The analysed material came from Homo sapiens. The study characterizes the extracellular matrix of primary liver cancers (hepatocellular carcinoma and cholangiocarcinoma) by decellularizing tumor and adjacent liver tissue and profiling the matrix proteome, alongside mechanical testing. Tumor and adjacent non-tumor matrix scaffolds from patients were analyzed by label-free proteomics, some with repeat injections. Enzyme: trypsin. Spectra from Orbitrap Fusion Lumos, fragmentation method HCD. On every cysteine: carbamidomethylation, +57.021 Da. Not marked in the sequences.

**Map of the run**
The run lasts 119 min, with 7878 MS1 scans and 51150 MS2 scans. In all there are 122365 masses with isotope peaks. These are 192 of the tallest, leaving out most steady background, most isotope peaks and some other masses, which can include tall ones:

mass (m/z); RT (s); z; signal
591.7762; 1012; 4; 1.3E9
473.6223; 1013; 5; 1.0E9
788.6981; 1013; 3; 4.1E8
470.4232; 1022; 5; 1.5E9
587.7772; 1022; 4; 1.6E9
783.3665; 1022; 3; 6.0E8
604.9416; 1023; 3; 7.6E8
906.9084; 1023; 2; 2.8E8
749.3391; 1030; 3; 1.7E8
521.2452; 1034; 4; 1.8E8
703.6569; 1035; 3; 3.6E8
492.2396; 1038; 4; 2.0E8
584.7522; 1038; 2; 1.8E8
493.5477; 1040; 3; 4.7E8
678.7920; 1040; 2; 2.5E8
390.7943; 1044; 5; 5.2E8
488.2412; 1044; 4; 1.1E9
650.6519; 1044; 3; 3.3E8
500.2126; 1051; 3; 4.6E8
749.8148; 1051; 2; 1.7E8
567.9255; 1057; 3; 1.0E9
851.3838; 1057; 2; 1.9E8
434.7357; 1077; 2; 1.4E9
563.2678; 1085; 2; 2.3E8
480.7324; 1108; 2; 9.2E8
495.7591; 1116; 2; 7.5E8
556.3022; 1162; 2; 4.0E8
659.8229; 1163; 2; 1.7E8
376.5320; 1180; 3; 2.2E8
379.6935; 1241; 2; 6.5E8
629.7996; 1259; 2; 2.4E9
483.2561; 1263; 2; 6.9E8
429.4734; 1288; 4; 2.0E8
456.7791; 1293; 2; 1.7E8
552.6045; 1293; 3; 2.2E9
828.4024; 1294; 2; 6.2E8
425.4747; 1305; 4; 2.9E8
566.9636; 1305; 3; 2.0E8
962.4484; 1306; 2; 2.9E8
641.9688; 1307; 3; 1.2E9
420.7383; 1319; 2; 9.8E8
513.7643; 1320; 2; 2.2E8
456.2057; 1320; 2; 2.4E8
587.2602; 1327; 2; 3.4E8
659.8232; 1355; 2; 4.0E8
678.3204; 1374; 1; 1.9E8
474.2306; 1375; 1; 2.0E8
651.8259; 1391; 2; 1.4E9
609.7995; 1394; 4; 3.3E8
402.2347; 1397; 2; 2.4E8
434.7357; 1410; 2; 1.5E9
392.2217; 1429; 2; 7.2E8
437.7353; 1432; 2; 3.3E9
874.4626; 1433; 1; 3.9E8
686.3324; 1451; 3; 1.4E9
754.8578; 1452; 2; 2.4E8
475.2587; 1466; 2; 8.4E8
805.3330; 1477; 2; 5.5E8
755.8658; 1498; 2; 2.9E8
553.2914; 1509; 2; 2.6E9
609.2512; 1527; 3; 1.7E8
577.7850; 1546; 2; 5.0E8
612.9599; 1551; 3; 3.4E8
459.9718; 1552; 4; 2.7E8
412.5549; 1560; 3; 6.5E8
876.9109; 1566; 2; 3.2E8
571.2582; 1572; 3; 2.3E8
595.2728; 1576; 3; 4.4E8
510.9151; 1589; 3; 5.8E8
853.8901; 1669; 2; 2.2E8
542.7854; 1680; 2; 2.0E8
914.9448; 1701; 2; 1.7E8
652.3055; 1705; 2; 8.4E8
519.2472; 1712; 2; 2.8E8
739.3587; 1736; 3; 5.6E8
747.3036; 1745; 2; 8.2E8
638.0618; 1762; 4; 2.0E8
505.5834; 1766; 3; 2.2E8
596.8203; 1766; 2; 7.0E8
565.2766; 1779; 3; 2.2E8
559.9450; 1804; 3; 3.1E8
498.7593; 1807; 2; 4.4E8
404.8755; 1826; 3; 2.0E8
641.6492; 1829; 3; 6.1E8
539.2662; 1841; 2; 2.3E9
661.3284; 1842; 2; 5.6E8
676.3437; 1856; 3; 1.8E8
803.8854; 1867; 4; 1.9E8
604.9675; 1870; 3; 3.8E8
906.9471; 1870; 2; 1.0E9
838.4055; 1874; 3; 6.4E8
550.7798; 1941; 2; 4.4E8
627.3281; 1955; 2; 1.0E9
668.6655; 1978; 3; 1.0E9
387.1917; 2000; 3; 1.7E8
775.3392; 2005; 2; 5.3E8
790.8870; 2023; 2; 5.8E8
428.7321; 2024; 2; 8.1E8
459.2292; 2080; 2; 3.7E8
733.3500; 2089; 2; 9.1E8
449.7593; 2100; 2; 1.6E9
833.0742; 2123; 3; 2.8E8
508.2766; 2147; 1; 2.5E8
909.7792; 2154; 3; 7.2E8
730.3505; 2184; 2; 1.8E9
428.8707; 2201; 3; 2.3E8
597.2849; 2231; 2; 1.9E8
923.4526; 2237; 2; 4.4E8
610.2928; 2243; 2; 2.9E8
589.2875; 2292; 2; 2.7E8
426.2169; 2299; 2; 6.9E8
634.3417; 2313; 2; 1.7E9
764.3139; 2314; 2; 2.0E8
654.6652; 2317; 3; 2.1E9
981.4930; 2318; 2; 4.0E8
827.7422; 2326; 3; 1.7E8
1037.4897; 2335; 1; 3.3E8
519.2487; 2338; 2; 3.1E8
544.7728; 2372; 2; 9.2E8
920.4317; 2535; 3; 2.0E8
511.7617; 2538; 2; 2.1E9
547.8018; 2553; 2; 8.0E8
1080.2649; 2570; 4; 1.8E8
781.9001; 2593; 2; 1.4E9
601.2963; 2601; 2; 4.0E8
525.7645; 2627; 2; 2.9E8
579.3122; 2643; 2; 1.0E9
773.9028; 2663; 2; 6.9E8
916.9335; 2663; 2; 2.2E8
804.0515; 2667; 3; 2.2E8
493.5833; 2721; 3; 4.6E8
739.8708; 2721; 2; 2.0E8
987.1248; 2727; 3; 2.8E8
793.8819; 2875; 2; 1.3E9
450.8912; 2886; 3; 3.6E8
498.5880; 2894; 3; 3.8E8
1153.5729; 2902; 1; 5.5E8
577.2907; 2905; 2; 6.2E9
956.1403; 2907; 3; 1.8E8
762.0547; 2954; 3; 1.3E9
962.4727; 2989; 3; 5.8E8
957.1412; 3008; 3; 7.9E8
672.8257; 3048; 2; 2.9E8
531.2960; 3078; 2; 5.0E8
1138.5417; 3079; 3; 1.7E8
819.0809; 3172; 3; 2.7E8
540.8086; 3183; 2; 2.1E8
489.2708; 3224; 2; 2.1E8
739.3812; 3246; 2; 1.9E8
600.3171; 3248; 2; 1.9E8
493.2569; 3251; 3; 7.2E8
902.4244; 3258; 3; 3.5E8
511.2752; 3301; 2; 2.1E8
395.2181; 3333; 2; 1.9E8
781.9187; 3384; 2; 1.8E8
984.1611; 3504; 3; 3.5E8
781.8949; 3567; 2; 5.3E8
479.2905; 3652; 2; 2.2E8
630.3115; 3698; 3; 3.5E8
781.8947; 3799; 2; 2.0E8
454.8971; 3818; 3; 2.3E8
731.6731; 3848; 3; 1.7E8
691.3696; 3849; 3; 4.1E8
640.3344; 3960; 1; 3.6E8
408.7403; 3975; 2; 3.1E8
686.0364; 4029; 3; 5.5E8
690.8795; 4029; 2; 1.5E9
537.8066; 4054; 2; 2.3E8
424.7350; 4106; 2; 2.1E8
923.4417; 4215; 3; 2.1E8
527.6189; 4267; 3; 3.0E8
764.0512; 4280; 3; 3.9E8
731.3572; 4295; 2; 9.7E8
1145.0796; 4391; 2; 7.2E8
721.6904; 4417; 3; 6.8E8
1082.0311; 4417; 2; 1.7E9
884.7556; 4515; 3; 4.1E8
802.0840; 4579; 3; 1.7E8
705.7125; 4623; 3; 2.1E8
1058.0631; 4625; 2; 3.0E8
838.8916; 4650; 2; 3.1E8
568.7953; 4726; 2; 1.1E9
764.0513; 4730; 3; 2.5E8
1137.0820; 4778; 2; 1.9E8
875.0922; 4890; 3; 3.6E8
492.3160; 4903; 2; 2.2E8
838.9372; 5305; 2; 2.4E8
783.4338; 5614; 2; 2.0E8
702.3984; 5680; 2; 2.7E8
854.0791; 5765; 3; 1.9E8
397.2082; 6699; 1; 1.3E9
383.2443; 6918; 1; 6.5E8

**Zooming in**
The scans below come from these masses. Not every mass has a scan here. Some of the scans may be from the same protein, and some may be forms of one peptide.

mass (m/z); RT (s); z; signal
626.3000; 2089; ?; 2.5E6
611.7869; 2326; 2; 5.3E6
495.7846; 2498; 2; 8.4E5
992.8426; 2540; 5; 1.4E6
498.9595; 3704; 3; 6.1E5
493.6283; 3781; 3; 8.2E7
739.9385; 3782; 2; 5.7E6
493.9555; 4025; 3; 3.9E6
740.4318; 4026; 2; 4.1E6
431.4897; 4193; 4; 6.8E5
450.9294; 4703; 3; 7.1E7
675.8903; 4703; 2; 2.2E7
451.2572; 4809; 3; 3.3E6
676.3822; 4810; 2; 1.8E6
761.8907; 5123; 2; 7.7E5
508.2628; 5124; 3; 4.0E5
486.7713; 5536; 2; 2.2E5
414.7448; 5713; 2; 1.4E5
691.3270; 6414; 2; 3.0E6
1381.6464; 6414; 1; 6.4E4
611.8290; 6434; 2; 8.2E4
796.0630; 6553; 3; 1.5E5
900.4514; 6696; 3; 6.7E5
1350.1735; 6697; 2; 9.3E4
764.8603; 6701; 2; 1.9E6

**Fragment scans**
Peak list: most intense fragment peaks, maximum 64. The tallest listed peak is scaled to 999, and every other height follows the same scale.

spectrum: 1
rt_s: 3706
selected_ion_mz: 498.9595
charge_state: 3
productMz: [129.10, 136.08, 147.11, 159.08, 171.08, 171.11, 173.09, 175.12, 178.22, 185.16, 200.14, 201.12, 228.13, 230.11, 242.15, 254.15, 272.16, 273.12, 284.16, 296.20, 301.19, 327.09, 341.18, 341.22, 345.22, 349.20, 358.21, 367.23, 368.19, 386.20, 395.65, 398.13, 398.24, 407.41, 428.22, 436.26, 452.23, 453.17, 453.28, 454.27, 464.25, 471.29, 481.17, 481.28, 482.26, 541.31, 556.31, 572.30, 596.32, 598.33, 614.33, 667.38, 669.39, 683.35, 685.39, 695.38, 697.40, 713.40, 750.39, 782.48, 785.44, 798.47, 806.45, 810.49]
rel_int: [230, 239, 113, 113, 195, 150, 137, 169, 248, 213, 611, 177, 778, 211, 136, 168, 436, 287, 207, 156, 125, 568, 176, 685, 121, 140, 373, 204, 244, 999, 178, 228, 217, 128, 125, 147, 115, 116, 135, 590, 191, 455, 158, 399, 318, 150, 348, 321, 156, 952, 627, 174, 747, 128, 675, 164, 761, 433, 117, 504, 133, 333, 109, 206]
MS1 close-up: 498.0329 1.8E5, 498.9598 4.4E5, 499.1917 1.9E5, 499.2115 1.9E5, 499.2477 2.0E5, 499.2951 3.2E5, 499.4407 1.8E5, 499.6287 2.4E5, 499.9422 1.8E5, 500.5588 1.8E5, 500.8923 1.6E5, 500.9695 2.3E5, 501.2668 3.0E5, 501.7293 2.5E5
Best match: unassigned

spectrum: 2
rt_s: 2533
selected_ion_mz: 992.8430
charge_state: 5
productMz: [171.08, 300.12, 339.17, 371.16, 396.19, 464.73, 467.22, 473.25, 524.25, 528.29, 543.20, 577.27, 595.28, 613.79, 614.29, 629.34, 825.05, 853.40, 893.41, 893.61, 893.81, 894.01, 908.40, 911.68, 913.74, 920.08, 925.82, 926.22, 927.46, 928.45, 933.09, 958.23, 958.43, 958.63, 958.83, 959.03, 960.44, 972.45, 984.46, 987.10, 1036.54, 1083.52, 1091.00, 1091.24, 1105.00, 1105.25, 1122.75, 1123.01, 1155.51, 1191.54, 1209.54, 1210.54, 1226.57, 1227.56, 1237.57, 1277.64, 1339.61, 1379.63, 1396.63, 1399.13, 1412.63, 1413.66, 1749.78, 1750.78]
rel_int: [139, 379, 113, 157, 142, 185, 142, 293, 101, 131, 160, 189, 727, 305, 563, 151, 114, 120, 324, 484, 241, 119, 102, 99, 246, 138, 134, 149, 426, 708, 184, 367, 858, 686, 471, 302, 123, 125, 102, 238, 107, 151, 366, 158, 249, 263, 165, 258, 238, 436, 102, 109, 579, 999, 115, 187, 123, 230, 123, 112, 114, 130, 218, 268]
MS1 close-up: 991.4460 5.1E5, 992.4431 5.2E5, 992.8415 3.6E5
Best match: unidentified

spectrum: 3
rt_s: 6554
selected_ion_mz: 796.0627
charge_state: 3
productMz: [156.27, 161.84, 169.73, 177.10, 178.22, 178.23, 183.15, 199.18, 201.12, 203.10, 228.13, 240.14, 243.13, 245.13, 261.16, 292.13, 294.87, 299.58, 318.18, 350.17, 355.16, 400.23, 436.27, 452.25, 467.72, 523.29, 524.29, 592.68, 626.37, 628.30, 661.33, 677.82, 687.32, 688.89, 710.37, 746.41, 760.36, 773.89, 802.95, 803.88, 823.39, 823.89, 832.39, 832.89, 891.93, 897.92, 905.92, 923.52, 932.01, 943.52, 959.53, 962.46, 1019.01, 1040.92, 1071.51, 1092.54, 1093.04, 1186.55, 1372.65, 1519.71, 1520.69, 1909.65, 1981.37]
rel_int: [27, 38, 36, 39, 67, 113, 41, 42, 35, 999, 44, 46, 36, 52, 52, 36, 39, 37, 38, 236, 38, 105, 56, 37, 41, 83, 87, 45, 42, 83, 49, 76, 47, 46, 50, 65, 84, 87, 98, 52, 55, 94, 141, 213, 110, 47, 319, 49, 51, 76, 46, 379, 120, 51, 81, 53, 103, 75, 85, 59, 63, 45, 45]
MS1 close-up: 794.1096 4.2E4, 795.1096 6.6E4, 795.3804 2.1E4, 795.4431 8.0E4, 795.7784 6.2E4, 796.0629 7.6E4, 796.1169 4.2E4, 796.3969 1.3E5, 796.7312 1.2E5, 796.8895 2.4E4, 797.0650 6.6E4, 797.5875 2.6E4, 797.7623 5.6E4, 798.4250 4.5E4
Best match: KGHIYQGSEADSVFSGFLIFPS, 0.99
From: Complement C1q subcomponent subunit A (C1QA, P02745)
Assigned peaks: 203.10 y2, 962.46 b18++, 905.92 b17++, 350.17 y3, 832.89 b16++ isotope, 832.39 b16++, 1019.01 b19++, 1093.04 b20++ isotope, 823.89 b16-H2O++ isotope, 1372.65 b13, 760.36 b14++, 1071.51 b10, 677.82 b13-H2O++, 1186.55 b11, 1519.71 b14, 436.27 b4, 823.39 b16-H2O++, 1092.54 b20++, 803.88 b15++, 261.16 int FL, 245.13 int FP, 710.37 b6-NH3, 318.18 int GFL, 292.13 int YQ

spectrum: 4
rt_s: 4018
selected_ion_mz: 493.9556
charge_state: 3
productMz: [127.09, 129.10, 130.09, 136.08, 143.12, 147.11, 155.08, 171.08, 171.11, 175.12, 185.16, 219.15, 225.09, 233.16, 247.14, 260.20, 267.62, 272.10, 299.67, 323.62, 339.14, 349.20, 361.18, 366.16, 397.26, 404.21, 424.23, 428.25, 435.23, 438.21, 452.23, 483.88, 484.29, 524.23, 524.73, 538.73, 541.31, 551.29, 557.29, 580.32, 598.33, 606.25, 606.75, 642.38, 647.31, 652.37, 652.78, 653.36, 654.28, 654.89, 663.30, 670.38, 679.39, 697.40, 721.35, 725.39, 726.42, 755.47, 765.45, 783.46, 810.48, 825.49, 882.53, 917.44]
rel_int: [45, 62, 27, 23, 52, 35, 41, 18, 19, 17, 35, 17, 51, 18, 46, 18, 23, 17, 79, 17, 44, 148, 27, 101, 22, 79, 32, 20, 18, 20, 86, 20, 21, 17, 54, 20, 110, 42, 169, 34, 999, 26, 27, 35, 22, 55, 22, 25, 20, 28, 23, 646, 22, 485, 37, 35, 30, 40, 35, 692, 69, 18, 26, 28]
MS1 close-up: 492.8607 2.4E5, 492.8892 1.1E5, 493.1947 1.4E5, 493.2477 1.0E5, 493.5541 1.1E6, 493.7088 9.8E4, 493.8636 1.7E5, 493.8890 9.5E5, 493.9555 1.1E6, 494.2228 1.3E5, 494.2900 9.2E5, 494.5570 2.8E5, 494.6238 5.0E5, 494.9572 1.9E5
Best match: KGLEQ[Deamidated]LLVGGSHLK, 0.99
From: Collagen alpha-1(VI) chain (COL6A1, P12109)
Assigned peaks: 598.33 y6, 783.46 b7, 670.38 b6, 697.40 y7, 557.29 b5, 349.20 y7++, 541.31 y5, 299.67 y6++, 810.48 y8, 129.10 y1-H2O, 652.37 b6-H2O, 143.12 int GL-CO, 339.14 int GGSH, 755.47 a7, 765.45 b7-H2O, 147.11 y1, 642.38 a6, 580.32 y6-H2O, 130.09 y1-NH3, 882.53 b8, 653.36 b6-NH3, 679.39 y7-H2O, 397.26 y3, 484.29 y4, 428.25 b4, 171.11 int GL, 260.20 y2

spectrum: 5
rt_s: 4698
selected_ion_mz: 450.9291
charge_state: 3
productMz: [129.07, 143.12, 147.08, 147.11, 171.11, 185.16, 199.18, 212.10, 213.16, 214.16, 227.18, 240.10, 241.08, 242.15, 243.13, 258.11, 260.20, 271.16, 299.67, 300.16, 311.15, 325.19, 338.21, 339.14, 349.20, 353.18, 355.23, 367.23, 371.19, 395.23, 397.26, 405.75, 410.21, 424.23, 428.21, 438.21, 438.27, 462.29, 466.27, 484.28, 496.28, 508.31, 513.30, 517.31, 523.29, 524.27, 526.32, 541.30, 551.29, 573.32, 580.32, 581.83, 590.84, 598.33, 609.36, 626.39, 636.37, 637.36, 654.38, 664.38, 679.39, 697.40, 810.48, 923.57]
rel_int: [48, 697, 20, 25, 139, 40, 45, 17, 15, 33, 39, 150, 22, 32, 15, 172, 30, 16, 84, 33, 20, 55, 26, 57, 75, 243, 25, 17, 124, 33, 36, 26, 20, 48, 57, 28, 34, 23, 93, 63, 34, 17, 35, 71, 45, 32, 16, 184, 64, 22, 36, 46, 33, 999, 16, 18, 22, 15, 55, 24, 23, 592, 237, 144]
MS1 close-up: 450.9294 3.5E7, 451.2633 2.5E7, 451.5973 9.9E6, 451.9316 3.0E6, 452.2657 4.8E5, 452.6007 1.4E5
Against scan 4, this peptide measures about 129.08 Da lighter. The peaks in common include that scan's y1, y2, y3, y6, y6++, y7 and y7++. Moved by the same mass: that scan's b5 to 428.21 (b4 here), b6 to 541.30 (b5 here), b7 to 654.38 (b6 here).
Best match: GLEQLLVGGSHLK, 0.99
From: Collagen alpha-1(VI) chain (COL6A1, P12109)
Assigned peaks: 598.33 y6, 143.12 a2, 697.40 y7, 353.18 int LEQ-H2O, 541.30 b5, 258.11 int EQ, 240.10 int EQ-H2O, 923.57 y9, 171.11 b2, 371.19 int LEQ, 299.67 y6++, 349.20 y7++, 517.31 y10-H2O++, 484.28 int LEQL, 428.21 b4, 339.14 int GGSH, 654.38 b6, 581.83 y11-H2O++, 523.29 b5-H2O, 199.18 int LL-CO, 185.16 int LV-CO, 227.18 int LL, 397.26 y3, 580.32 y6-H2O, 513.30 a5, 300.16 b3, 214.16 int QL-CO, 590.84 y11++, 242.15 int QL, 524.27 b5-NH3, 260.20 y2, 405.75 y8++, 147.11 y1, 355.23 int QLL, 462.29 y9++, 679.39 y7-H2O, 636.37 b6-H2O, 410.21 b4-H2O, 626.39 a6, 526.32 y10++, 271.16 y5++, 243.13 int LE, 637.36 b6-NH3, 213.16 int LV

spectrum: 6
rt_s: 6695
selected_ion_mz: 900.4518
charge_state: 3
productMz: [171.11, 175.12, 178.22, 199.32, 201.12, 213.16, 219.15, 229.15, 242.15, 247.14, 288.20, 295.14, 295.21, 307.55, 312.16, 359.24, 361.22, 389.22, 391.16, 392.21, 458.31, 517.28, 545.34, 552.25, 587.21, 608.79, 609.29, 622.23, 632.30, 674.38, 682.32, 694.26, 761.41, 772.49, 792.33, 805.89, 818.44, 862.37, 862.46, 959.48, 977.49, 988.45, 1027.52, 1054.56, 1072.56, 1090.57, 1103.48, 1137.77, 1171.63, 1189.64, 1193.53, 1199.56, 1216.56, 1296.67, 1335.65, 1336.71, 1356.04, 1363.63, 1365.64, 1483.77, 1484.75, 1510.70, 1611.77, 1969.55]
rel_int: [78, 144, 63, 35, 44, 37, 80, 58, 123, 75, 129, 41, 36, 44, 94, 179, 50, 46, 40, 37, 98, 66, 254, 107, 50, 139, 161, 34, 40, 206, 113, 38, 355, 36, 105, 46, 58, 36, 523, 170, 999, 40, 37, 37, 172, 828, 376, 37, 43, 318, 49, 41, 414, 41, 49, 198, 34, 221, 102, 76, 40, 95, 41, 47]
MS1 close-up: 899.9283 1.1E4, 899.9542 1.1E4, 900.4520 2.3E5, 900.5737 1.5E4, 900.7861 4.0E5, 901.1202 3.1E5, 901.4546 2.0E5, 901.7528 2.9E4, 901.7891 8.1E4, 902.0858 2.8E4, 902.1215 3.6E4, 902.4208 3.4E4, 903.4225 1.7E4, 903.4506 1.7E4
Best match: AVAFQDCPVDLFFVLDTSESVALR, 0.99
From: Collagen alpha-1(VI) chain (COL6A1, P12109)
Assigned peaks: 977.49 y9, 1090.57 y10, 862.46 y8, 1216.56 b11, 1103.48 b10, 761.41 y7, 1189.64 y11, 545.34 y5, 1363.63 b12, 674.38 y6, 1336.71 y12, 359.24 y3, 1072.56 y10-H2O, 959.48 y9-H2O, 175.12 y1, 288.20 y2, 242.15 b3, 792.33 b7, 458.31 y4, 1510.70 b13, 312.16 int PVD, 219.15 int FV-CO, 171.11 b2, 1483.77 y13, 247.14 int FV, 517.28 b5, 361.22 a4, 1335.65 a12, 389.22 b4, 1171.63 y11-H2O, 295.14 int FF, 988.45 b9, 391.16 int FQD, 632.30 b6, 213.16 int VL

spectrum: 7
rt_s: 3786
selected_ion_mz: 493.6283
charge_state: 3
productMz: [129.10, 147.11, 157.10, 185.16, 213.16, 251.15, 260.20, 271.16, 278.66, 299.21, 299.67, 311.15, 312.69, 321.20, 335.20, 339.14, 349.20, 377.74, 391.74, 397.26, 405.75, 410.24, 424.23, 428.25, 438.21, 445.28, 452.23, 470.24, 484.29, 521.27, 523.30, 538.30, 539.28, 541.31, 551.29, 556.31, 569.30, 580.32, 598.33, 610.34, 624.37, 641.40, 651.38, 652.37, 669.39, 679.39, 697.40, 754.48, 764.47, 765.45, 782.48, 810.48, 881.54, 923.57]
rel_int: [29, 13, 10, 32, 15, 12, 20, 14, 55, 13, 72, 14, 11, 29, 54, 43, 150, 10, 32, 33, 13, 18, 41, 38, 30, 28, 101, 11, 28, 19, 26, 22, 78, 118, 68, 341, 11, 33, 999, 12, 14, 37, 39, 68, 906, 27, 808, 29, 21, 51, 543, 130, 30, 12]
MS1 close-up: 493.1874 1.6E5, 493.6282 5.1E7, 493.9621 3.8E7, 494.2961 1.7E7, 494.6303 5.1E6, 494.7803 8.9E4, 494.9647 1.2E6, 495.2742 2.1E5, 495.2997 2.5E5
Against scan 4, this peptide measures about 0.98 Da lighter. Recurring here: scan 4's y3, y4, y5, y6, y6++, y7, y7++ and y8. Shifted by that mass: scan 4's b5 to 556.31, b6 to 669.39, b7 to 782.48, b8 to 881.54.
Best match: KGLEQLLVGGSHLK, 0.99
From: Collagen alpha-1(VI) chain (COL6A1, P12109)
Assigned peaks: 598.33 y6, 669.39 b6, 697.40 y7, 782.48 b7, 556.31 b5, 349.20 y7++, 810.48 y8, 541.31 y5, 539.28 b5-NH3, 299.67 y6++, 652.37 b6-NH3, 278.66 b5++, 335.20 b6++, 765.45 b7-NH3, 339.14 int GGSH, 651.38 b6-H2O, 428.25 b4, 641.40 a6, 580.32 y6-H2O, 397.26 y3, 185.16 int LV-CO, 391.74 b7++, 881.54 b8, 129.10 y1-H2O, 754.48 a7, 484.29 y4, 679.39 y7-H2O, 523.30 y5-H2O, 538.30 b5-H2O, 764.47 b7-H2O, 260.20 y2, 410.24 b4-H2O, 213.16 int LV, 271.16 y5++, 405.75 y8++, 299.21 b3, 147.11 y1, 610.34 b12++, 251.15 int HL, 923.57 y9, 157.10 int VG

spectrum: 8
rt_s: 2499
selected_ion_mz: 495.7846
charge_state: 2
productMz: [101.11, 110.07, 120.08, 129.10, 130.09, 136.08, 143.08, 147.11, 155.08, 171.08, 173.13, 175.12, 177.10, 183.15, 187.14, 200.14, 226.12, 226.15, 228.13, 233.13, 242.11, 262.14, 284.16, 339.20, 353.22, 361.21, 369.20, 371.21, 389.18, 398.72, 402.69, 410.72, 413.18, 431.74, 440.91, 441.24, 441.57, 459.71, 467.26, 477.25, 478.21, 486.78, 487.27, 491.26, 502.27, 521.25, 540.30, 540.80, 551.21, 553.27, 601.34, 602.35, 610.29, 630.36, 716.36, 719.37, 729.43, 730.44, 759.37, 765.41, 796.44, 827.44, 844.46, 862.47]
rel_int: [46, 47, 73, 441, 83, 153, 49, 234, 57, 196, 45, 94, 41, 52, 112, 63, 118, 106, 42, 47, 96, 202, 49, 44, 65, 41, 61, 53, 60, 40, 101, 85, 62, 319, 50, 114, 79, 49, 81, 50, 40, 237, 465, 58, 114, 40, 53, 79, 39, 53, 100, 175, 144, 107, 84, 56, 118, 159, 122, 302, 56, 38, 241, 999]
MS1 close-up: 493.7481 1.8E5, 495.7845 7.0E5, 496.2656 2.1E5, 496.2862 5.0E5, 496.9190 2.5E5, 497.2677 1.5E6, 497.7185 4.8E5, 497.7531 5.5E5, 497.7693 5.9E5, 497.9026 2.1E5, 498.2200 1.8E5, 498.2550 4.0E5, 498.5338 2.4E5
Best match: KPYGALVDK, 0.99
From: Collagen alpha-1(VI) chain (COL6A1, P12109)
Assigned peaks: 862.47 y8, 487.27 parent-NH3++, 129.10 y1-H2O, 431.74 y8++, 765.41 y7, 844.46 b8, 486.78 parent-H2O++, 147.11 y1, 262.14 y2, 602.35 y6, 136.08 imm. Y, 729.43 b7, 502.27 int PYGAL, 630.36 b6, 226.15 b2, 601.34 int PYGALV, 130.09 y1-NH3, 389.18 int PYGA, 371.21 b3-H2O, 101.11 a1, 361.21 y3, 827.44 b8-NH3

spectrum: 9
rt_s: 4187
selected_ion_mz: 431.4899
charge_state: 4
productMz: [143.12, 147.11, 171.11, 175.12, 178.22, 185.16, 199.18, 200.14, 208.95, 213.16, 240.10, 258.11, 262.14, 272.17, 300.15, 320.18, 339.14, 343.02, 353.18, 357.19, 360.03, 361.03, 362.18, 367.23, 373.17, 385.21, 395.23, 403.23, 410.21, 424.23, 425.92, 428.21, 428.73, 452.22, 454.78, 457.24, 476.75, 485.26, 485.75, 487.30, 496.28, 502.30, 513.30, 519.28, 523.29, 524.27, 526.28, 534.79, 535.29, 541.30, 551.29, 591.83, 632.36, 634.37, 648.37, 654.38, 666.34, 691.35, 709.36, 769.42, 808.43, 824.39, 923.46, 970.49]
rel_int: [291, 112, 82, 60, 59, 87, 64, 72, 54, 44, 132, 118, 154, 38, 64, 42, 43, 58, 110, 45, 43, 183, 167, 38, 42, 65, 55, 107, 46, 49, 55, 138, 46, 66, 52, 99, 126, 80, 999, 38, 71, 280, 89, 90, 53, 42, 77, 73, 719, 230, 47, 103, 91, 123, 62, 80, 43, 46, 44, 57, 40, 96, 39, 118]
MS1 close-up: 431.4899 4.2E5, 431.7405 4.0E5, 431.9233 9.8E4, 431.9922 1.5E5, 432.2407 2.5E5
Relative to scan 5, the neutral mass is about 372.17 Da heavier. Recurring here: that scan's b2, b3, b4, b5, b6 and y1. Shifted by that mass, divided by the ion's charge: that scan's y2 to 632.36 (y5 here), y3 to 769.42 (y6 here), y5++ to 457.24 (y8++ here), y6 to 970.49 (y9 here), y6++ to 485.75 (y9++ here).
Best match: GLEQLLVGGSHLKEN[Deamidated]K, 0.99
From: Collagen alpha-1(VI) chain (COL6A1, P12109)
Assigned peaks: 485.75 y9++, 535.29 y10++, 143.12 a2, 541.30 b5, 262.14 y2, 428.21 b4, 240.10 int EQ-H2O, 476.75 y9-H2O++, 258.11 int EQ, 970.49 y9, 147.11 y1, 591.83 y11++, 457.24 y8++, 632.36 y5, 519.28 y4, 513.30 a5, 185.16 int LV-CO, 171.11 b2, 654.38 b6, 526.28 b15+++, 385.21 y6++, 300.15 b3, 648.37 y12++, 769.42 y6, 523.29 b5-H2O, 428.73 y7++, 410.21 b4-H2O, 357.19 y10+++, 213.16 int LV, 339.14 int GGSH, 524.27 b5-NH3, 373.17 y3-H2O

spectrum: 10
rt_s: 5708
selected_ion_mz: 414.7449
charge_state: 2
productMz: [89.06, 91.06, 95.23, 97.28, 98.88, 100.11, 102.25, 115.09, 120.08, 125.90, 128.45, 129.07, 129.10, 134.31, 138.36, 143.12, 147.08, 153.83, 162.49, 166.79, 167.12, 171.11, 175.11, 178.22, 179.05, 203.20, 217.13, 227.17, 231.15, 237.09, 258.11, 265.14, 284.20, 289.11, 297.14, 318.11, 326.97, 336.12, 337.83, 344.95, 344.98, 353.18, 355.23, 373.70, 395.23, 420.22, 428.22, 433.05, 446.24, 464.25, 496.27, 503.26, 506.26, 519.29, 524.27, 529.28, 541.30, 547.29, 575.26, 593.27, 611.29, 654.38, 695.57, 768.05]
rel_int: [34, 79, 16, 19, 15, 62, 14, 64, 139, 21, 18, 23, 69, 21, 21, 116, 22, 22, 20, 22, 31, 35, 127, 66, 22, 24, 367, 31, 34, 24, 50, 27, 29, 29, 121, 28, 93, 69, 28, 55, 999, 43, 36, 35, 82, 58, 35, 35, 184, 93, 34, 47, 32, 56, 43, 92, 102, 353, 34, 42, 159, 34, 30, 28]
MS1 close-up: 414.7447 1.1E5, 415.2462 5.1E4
Best match: GLEQLLVG, 0.35
From: Collagen alpha-1(VI) chain (COL6A1, P12109), if the peptide is right
Assigned peaks: 175.11 y2, 143.12 a2, 541.30 b5, 524.27 b5-NH3, 171.11 b2, 428.22 b4, 654.38 b6

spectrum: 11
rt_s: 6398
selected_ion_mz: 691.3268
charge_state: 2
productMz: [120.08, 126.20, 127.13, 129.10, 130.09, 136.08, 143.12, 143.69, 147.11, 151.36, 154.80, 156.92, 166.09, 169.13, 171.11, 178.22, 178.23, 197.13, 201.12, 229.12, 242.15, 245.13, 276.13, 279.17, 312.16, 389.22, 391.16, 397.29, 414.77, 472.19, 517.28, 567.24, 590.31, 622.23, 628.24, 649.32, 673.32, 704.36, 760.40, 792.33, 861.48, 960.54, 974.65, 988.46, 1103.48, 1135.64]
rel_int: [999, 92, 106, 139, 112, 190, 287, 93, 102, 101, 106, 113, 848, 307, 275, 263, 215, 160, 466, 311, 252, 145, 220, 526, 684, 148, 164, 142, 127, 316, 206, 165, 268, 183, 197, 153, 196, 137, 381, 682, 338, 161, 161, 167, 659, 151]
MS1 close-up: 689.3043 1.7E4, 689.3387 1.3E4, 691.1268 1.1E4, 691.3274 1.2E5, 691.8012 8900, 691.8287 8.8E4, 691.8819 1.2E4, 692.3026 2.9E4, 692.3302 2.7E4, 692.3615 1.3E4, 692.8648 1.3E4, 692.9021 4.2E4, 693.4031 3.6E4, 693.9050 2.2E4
Relative to scan 6, the neutral mass is about 1317.69 Da lighter. Shared peaks include scan 6's b2, b3, b4, b5, b7, b9 and b10.
Best match: AVAFQDCPVDLF, 0.99
From: Collagen alpha-1(VI) chain (COL6A1, P12109)
Assigned peaks: 120.08 imm. F, 166.09 y1, 312.16 int PVD, 792.33 b7, 1103.48 b10, 279.17 y2, 201.12 int DL-CO, 472.19 int DCPV, 229.12 int DL, 169.13 int PV-CO, 143.12 a2, 171.11 b2, 590.31 y5, 242.15 b3, 276.13 int FQ, 517.28 b5, 988.46 b9, 391.16 int FQD, 197.13 int PV, 389.22 b4

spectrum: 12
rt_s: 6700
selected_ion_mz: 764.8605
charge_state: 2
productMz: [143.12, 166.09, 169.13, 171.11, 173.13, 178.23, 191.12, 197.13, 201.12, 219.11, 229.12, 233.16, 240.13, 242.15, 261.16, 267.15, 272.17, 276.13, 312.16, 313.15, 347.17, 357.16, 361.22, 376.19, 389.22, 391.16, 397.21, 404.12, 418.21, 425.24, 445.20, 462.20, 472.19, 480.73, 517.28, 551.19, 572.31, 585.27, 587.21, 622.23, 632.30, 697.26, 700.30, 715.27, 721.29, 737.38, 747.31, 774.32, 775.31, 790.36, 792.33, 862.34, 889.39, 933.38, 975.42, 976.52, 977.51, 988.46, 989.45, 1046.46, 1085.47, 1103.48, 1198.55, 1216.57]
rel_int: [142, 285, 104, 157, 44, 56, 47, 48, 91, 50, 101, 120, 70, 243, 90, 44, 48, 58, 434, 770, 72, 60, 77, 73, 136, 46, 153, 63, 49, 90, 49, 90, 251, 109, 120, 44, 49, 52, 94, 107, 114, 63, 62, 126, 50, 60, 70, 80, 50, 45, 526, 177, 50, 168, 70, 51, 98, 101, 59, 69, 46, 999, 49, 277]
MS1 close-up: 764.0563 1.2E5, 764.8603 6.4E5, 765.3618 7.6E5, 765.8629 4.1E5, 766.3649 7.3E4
Against scan 11, this peptide measures about 147.07 Da heavier. The peaks in common include scan 11's b2, b3, b4, b5, b7, b9, b10 and y1. Moved by the same mass: that scan's y5 to 737.38 (y6 here).
Best match: AVAFQDCPVDLFF, 0.99
From: Collagen alpha-1(VI) chain (COL6A1, P12109)
Assigned peaks: 1103.48 b10, 313.15 y2, 792.33 b7, 312.16 int PVD, 166.09 y1, 1216.57 b11, 472.19 int DCPV, 242.15 b3, 171.11 b2, 143.12 a2, 389.22 b4, 233.16 int LF-CO, 517.28 b5, 632.30 b6, 169.13 int PV-CO, 988.46 b9, 229.12 int DL, 201.12 int DL-CO, 425.24 int PVDL, 261.16 int LF, 462.20 int AFQD, 774.32 b7-H2O, 361.22 a4, 376.19 int DLF, 347.17 int AFQ, 404.12 int QDC, 737.38 y6, 357.16 int CPV, 276.13 int FQ, 775.31 b7-NH3, 219.11 int AF, 889.39 b8, 1198.55 b11-H2O, 572.31 int PVDLF, 197.13 int PV, 191.12 int AF-CO, 1085.47 b10-H2O, 391.16 int FQD, 551.19 int FQDC

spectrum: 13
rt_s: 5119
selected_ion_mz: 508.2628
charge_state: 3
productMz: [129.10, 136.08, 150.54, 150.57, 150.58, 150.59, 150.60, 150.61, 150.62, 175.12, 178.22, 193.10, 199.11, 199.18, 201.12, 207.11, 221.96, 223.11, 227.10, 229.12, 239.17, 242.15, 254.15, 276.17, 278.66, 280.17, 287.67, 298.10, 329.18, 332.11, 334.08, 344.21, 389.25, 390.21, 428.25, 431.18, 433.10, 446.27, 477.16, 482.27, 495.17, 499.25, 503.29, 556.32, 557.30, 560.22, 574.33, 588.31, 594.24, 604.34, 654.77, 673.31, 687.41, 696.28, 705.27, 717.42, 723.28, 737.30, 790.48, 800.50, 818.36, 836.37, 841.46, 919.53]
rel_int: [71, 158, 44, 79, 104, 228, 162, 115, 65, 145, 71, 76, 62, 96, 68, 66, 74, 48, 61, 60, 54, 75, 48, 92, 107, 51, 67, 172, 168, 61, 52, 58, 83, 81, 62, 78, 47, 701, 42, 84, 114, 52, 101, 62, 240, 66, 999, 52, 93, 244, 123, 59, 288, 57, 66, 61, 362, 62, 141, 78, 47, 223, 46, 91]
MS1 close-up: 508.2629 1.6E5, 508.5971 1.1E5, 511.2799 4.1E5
Best match: YSDEVEIIQGLTR, 0.99
From: Collagen alpha-1(VI) chain (COL6A1, P12109)
Assigned peaks: 574.33 y5, 446.27 y4, 723.28 b6, 687.41 y6, 557.30 y5-NH3, 836.37 b7, 136.08 imm. Y, 175.12 y1, 495.17 b4, 278.66 y5-H2O++, 594.24 b5, 276.17 y2, 389.25 y3, 800.50 y7, 431.18 int SDEV, 242.15 int IQ, 201.12 int EV-CO, 287.67 y5++, 705.27 b6-H2O, 556.32 y5-H2O, 332.11 int SDE, 229.12 int EV, 344.21 y6++, 223.11 a2, 818.36 b7-H2O, 477.16 b4-H2O

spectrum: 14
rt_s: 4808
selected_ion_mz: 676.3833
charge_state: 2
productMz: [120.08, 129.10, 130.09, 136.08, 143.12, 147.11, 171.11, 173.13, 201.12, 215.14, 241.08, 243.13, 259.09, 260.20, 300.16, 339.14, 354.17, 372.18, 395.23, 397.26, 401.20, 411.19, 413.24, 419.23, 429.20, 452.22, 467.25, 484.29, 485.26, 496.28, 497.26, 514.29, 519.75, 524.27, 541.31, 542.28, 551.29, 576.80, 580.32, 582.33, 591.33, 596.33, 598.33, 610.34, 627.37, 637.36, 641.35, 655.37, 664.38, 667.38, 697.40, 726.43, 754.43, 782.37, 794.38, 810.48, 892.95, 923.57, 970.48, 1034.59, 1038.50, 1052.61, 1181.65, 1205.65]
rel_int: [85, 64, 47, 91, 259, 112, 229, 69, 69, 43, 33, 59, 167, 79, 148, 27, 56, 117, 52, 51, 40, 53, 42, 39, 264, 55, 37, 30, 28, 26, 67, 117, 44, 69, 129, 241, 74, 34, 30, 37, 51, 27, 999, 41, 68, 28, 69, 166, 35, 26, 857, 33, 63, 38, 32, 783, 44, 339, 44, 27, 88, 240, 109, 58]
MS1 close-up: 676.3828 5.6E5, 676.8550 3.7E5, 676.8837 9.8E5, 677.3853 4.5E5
Against scan 5, this peptide measures about 0.99 Da heavier. The peaks in common include scan 5's b2, b3, y1, y2, y3, y6, y7 and y9. Moved by the same mass, divided by the ion's charge: scan 5's b4 to 429.20, b5 to 542.28, b6 to 655.37, y11++ to 591.33.
Best match: GLEQ[Deamidated]LLVGGSHLK, 0.99
From: Collagen alpha-1(VI) chain (COL6A1, P12109)
Assigned peaks: 598.33 y6, 697.40 y7, 810.48 y8, 923.57 y9, 429.20 b4, 143.12 a2, 542.28 b5, 1052.61 y10, 171.11 b2, 259.09 int EQ[Deamidated], 655.37 b6, 300.16 b3, 541.31 y5, 372.18 int LEQ[Deamidated], 514.29 a5, 147.11 y1, 1181.65 y11, 260.20 y2, 524.27 b5-H2O, 627.37 a6, 129.10 y1-H2O, 754.43 b7, 243.13 int LE, 1205.65 b12, 354.17 int LEQ[Deamidated]-H2O, 411.19 b4-H2O, 591.33 y11++, 397.26 y3, 130.09 y1-NH3, 215.14 int LE-CO, 401.20 a4, 582.33 y11-H2O++, 241.08 int EQ[Deamidated]-H2O, 484.29 y4, 580.32 y6-H2O, 637.36 b6-H2O, 485.26 int LEQ[Deamidated]L, 339.14 int GGSH, 1034.59 y10-H2O, 667.38 parent-H2O++

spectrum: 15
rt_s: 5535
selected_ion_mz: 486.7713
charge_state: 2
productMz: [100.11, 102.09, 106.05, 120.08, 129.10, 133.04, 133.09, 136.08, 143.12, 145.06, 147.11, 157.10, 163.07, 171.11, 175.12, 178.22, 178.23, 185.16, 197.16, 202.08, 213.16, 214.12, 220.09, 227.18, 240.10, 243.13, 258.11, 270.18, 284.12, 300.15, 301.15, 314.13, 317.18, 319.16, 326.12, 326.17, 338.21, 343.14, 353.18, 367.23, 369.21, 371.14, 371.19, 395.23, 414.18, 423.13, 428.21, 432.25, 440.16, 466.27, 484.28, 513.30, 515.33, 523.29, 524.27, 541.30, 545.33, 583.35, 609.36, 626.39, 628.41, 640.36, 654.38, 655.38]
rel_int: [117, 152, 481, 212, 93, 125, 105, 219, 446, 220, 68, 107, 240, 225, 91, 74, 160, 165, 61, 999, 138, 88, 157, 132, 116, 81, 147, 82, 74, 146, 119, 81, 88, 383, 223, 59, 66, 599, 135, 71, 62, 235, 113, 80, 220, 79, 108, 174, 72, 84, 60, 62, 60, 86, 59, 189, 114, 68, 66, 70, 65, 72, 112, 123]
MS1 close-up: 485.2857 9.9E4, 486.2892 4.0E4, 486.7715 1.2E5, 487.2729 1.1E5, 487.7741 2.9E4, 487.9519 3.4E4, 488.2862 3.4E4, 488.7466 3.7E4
Compared with scan 5, this peptide measures about 378.24 Da lighter. Shared peaks include that scan's b2, b3, b4, b5 and b6. Moved by the same mass: scan 5's y6 to 220.09 (y3 here), y7 to 319.16 (y4 here), y9 to 545.33 (y6 here).
Best match: GLEQLLVGGS, 0.99
From: Collagen alpha-1(VI) chain (COL6A1, P12109)
Assigned peaks: 202.08 y3-H2O, 106.05 y1, 143.12 a2, 319.16 y4, 163.07 y2, 171.11 b2, 145.06 y2-H2O, 541.30 b5, 432.25 y5, 185.16 int LV-CO, 220.09 y3, 258.11 int EQ, 300.15 b3, 213.16 int LV, 353.18 int LEQ-H2O, 227.18 int LL, 655.38 y7-H2O, 301.15 y4-H2O, 240.10 int EQ-H2O, 545.33 y6, 371.19 int LEQ, 654.38 b6, 428.21 b4, 157.10 int VG, 129.10 int VG-CO, 214.12 int VGG, 523.29 b5-H2O, 270.18 int LVG, 243.13 int LE, 626.39 a6, 513.30 a5, 484.28 int LEQL, 524.27 b5-NH3

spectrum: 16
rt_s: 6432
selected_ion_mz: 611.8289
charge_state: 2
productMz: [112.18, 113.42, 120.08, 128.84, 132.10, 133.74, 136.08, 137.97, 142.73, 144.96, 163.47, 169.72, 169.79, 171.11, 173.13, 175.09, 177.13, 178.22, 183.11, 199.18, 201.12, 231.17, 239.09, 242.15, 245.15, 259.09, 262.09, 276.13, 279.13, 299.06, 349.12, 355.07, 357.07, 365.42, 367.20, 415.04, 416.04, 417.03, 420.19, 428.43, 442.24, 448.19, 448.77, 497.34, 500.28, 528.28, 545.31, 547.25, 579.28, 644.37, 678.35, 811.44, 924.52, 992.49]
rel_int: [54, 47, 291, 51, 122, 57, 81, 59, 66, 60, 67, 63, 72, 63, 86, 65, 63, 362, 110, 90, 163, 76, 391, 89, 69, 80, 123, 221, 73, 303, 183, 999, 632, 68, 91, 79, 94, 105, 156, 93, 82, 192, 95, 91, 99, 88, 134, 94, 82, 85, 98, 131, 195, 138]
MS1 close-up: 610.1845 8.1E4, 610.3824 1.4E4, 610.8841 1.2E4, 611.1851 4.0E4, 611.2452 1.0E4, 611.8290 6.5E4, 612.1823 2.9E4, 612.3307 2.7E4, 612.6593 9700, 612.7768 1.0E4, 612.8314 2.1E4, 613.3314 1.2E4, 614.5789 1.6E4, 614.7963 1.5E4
Best match: GLFQVVSGGM[Oxidation]VL, 0.75
From: Complement C1q subcomponent subunit A (C1QA, P02745), if the peptide is right
Assigned peaks: 120.08 imm. F, 992.49 b10, 545.31 b5, 132.10 y1, 678.35 y7, 528.28 b5-NH3, 644.37 b6, 579.28 y6, 231.17 y2, 171.11 b2

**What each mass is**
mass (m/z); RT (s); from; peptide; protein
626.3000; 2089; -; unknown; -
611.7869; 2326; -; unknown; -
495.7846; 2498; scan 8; KPYGALVDK; COL6A1
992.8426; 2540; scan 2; unknown; -
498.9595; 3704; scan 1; unknown; -
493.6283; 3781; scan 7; KGLEQLLVGGSHLK; COL6A1
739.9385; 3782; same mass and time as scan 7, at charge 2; KGLEQLLVGGSHLK; COL6A1
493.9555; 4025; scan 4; KGLEQ[Deamidated]LLVGGSHLK; COL6A1
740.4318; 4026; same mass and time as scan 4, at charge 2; KGLEQ[Deamidated]LLVGGSHLK; COL6A1
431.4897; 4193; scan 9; GLEQLLVGGSHLKEN[Deamidated]K; COL6A1
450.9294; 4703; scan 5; GLEQLLVGGSHLK; COL6A1
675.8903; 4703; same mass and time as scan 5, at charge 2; GLEQLLVGGSHLK; COL6A1
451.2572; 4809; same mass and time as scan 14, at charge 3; GLEQ[Deamidated]LLVGGSHLK; COL6A1
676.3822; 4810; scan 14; GLEQ[Deamidated]LLVGGSHLK; COL6A1
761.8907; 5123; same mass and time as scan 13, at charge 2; YSDEVEIIQGLTR; COL6A1
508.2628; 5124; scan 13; YSDEVEIIQGLTR; COL6A1
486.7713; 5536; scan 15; GLEQLLVGGS; COL6A1
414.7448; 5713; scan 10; GLEQLLVG (only a guess); COL6A1, if the peptide is right
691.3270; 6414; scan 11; AVAFQDCPVDLF; COL6A1
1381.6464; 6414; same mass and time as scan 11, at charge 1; AVAFQDCPVDLF; COL6A1
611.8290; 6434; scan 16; GLFQVVSGGM[Oxidation]VL (uncertain); C1QA, if the peptide is right
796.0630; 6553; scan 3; KGHIYQGSEADSVFSGFLIFPS; C1QA
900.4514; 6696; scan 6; AVAFQDCPVDLFFVLDTSESVALR; COL6A1
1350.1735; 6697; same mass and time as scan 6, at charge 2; AVAFQDCPVDLFFVLDTSESVALR; COL6A1
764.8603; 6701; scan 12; AVAFQDCPVDLFF; COL6A1

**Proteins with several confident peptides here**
- Scans 4, 5, 6, 7, 8, 9, 11, 12, 13, 14 and 15: 9 peptides of Collagen alpha-1(VI) chain (COL6A1, P12109). These scans cover residues 28-51, 53-61, 93-105 and 135-151 of its 1028 residues. Scan 10 may belong here too.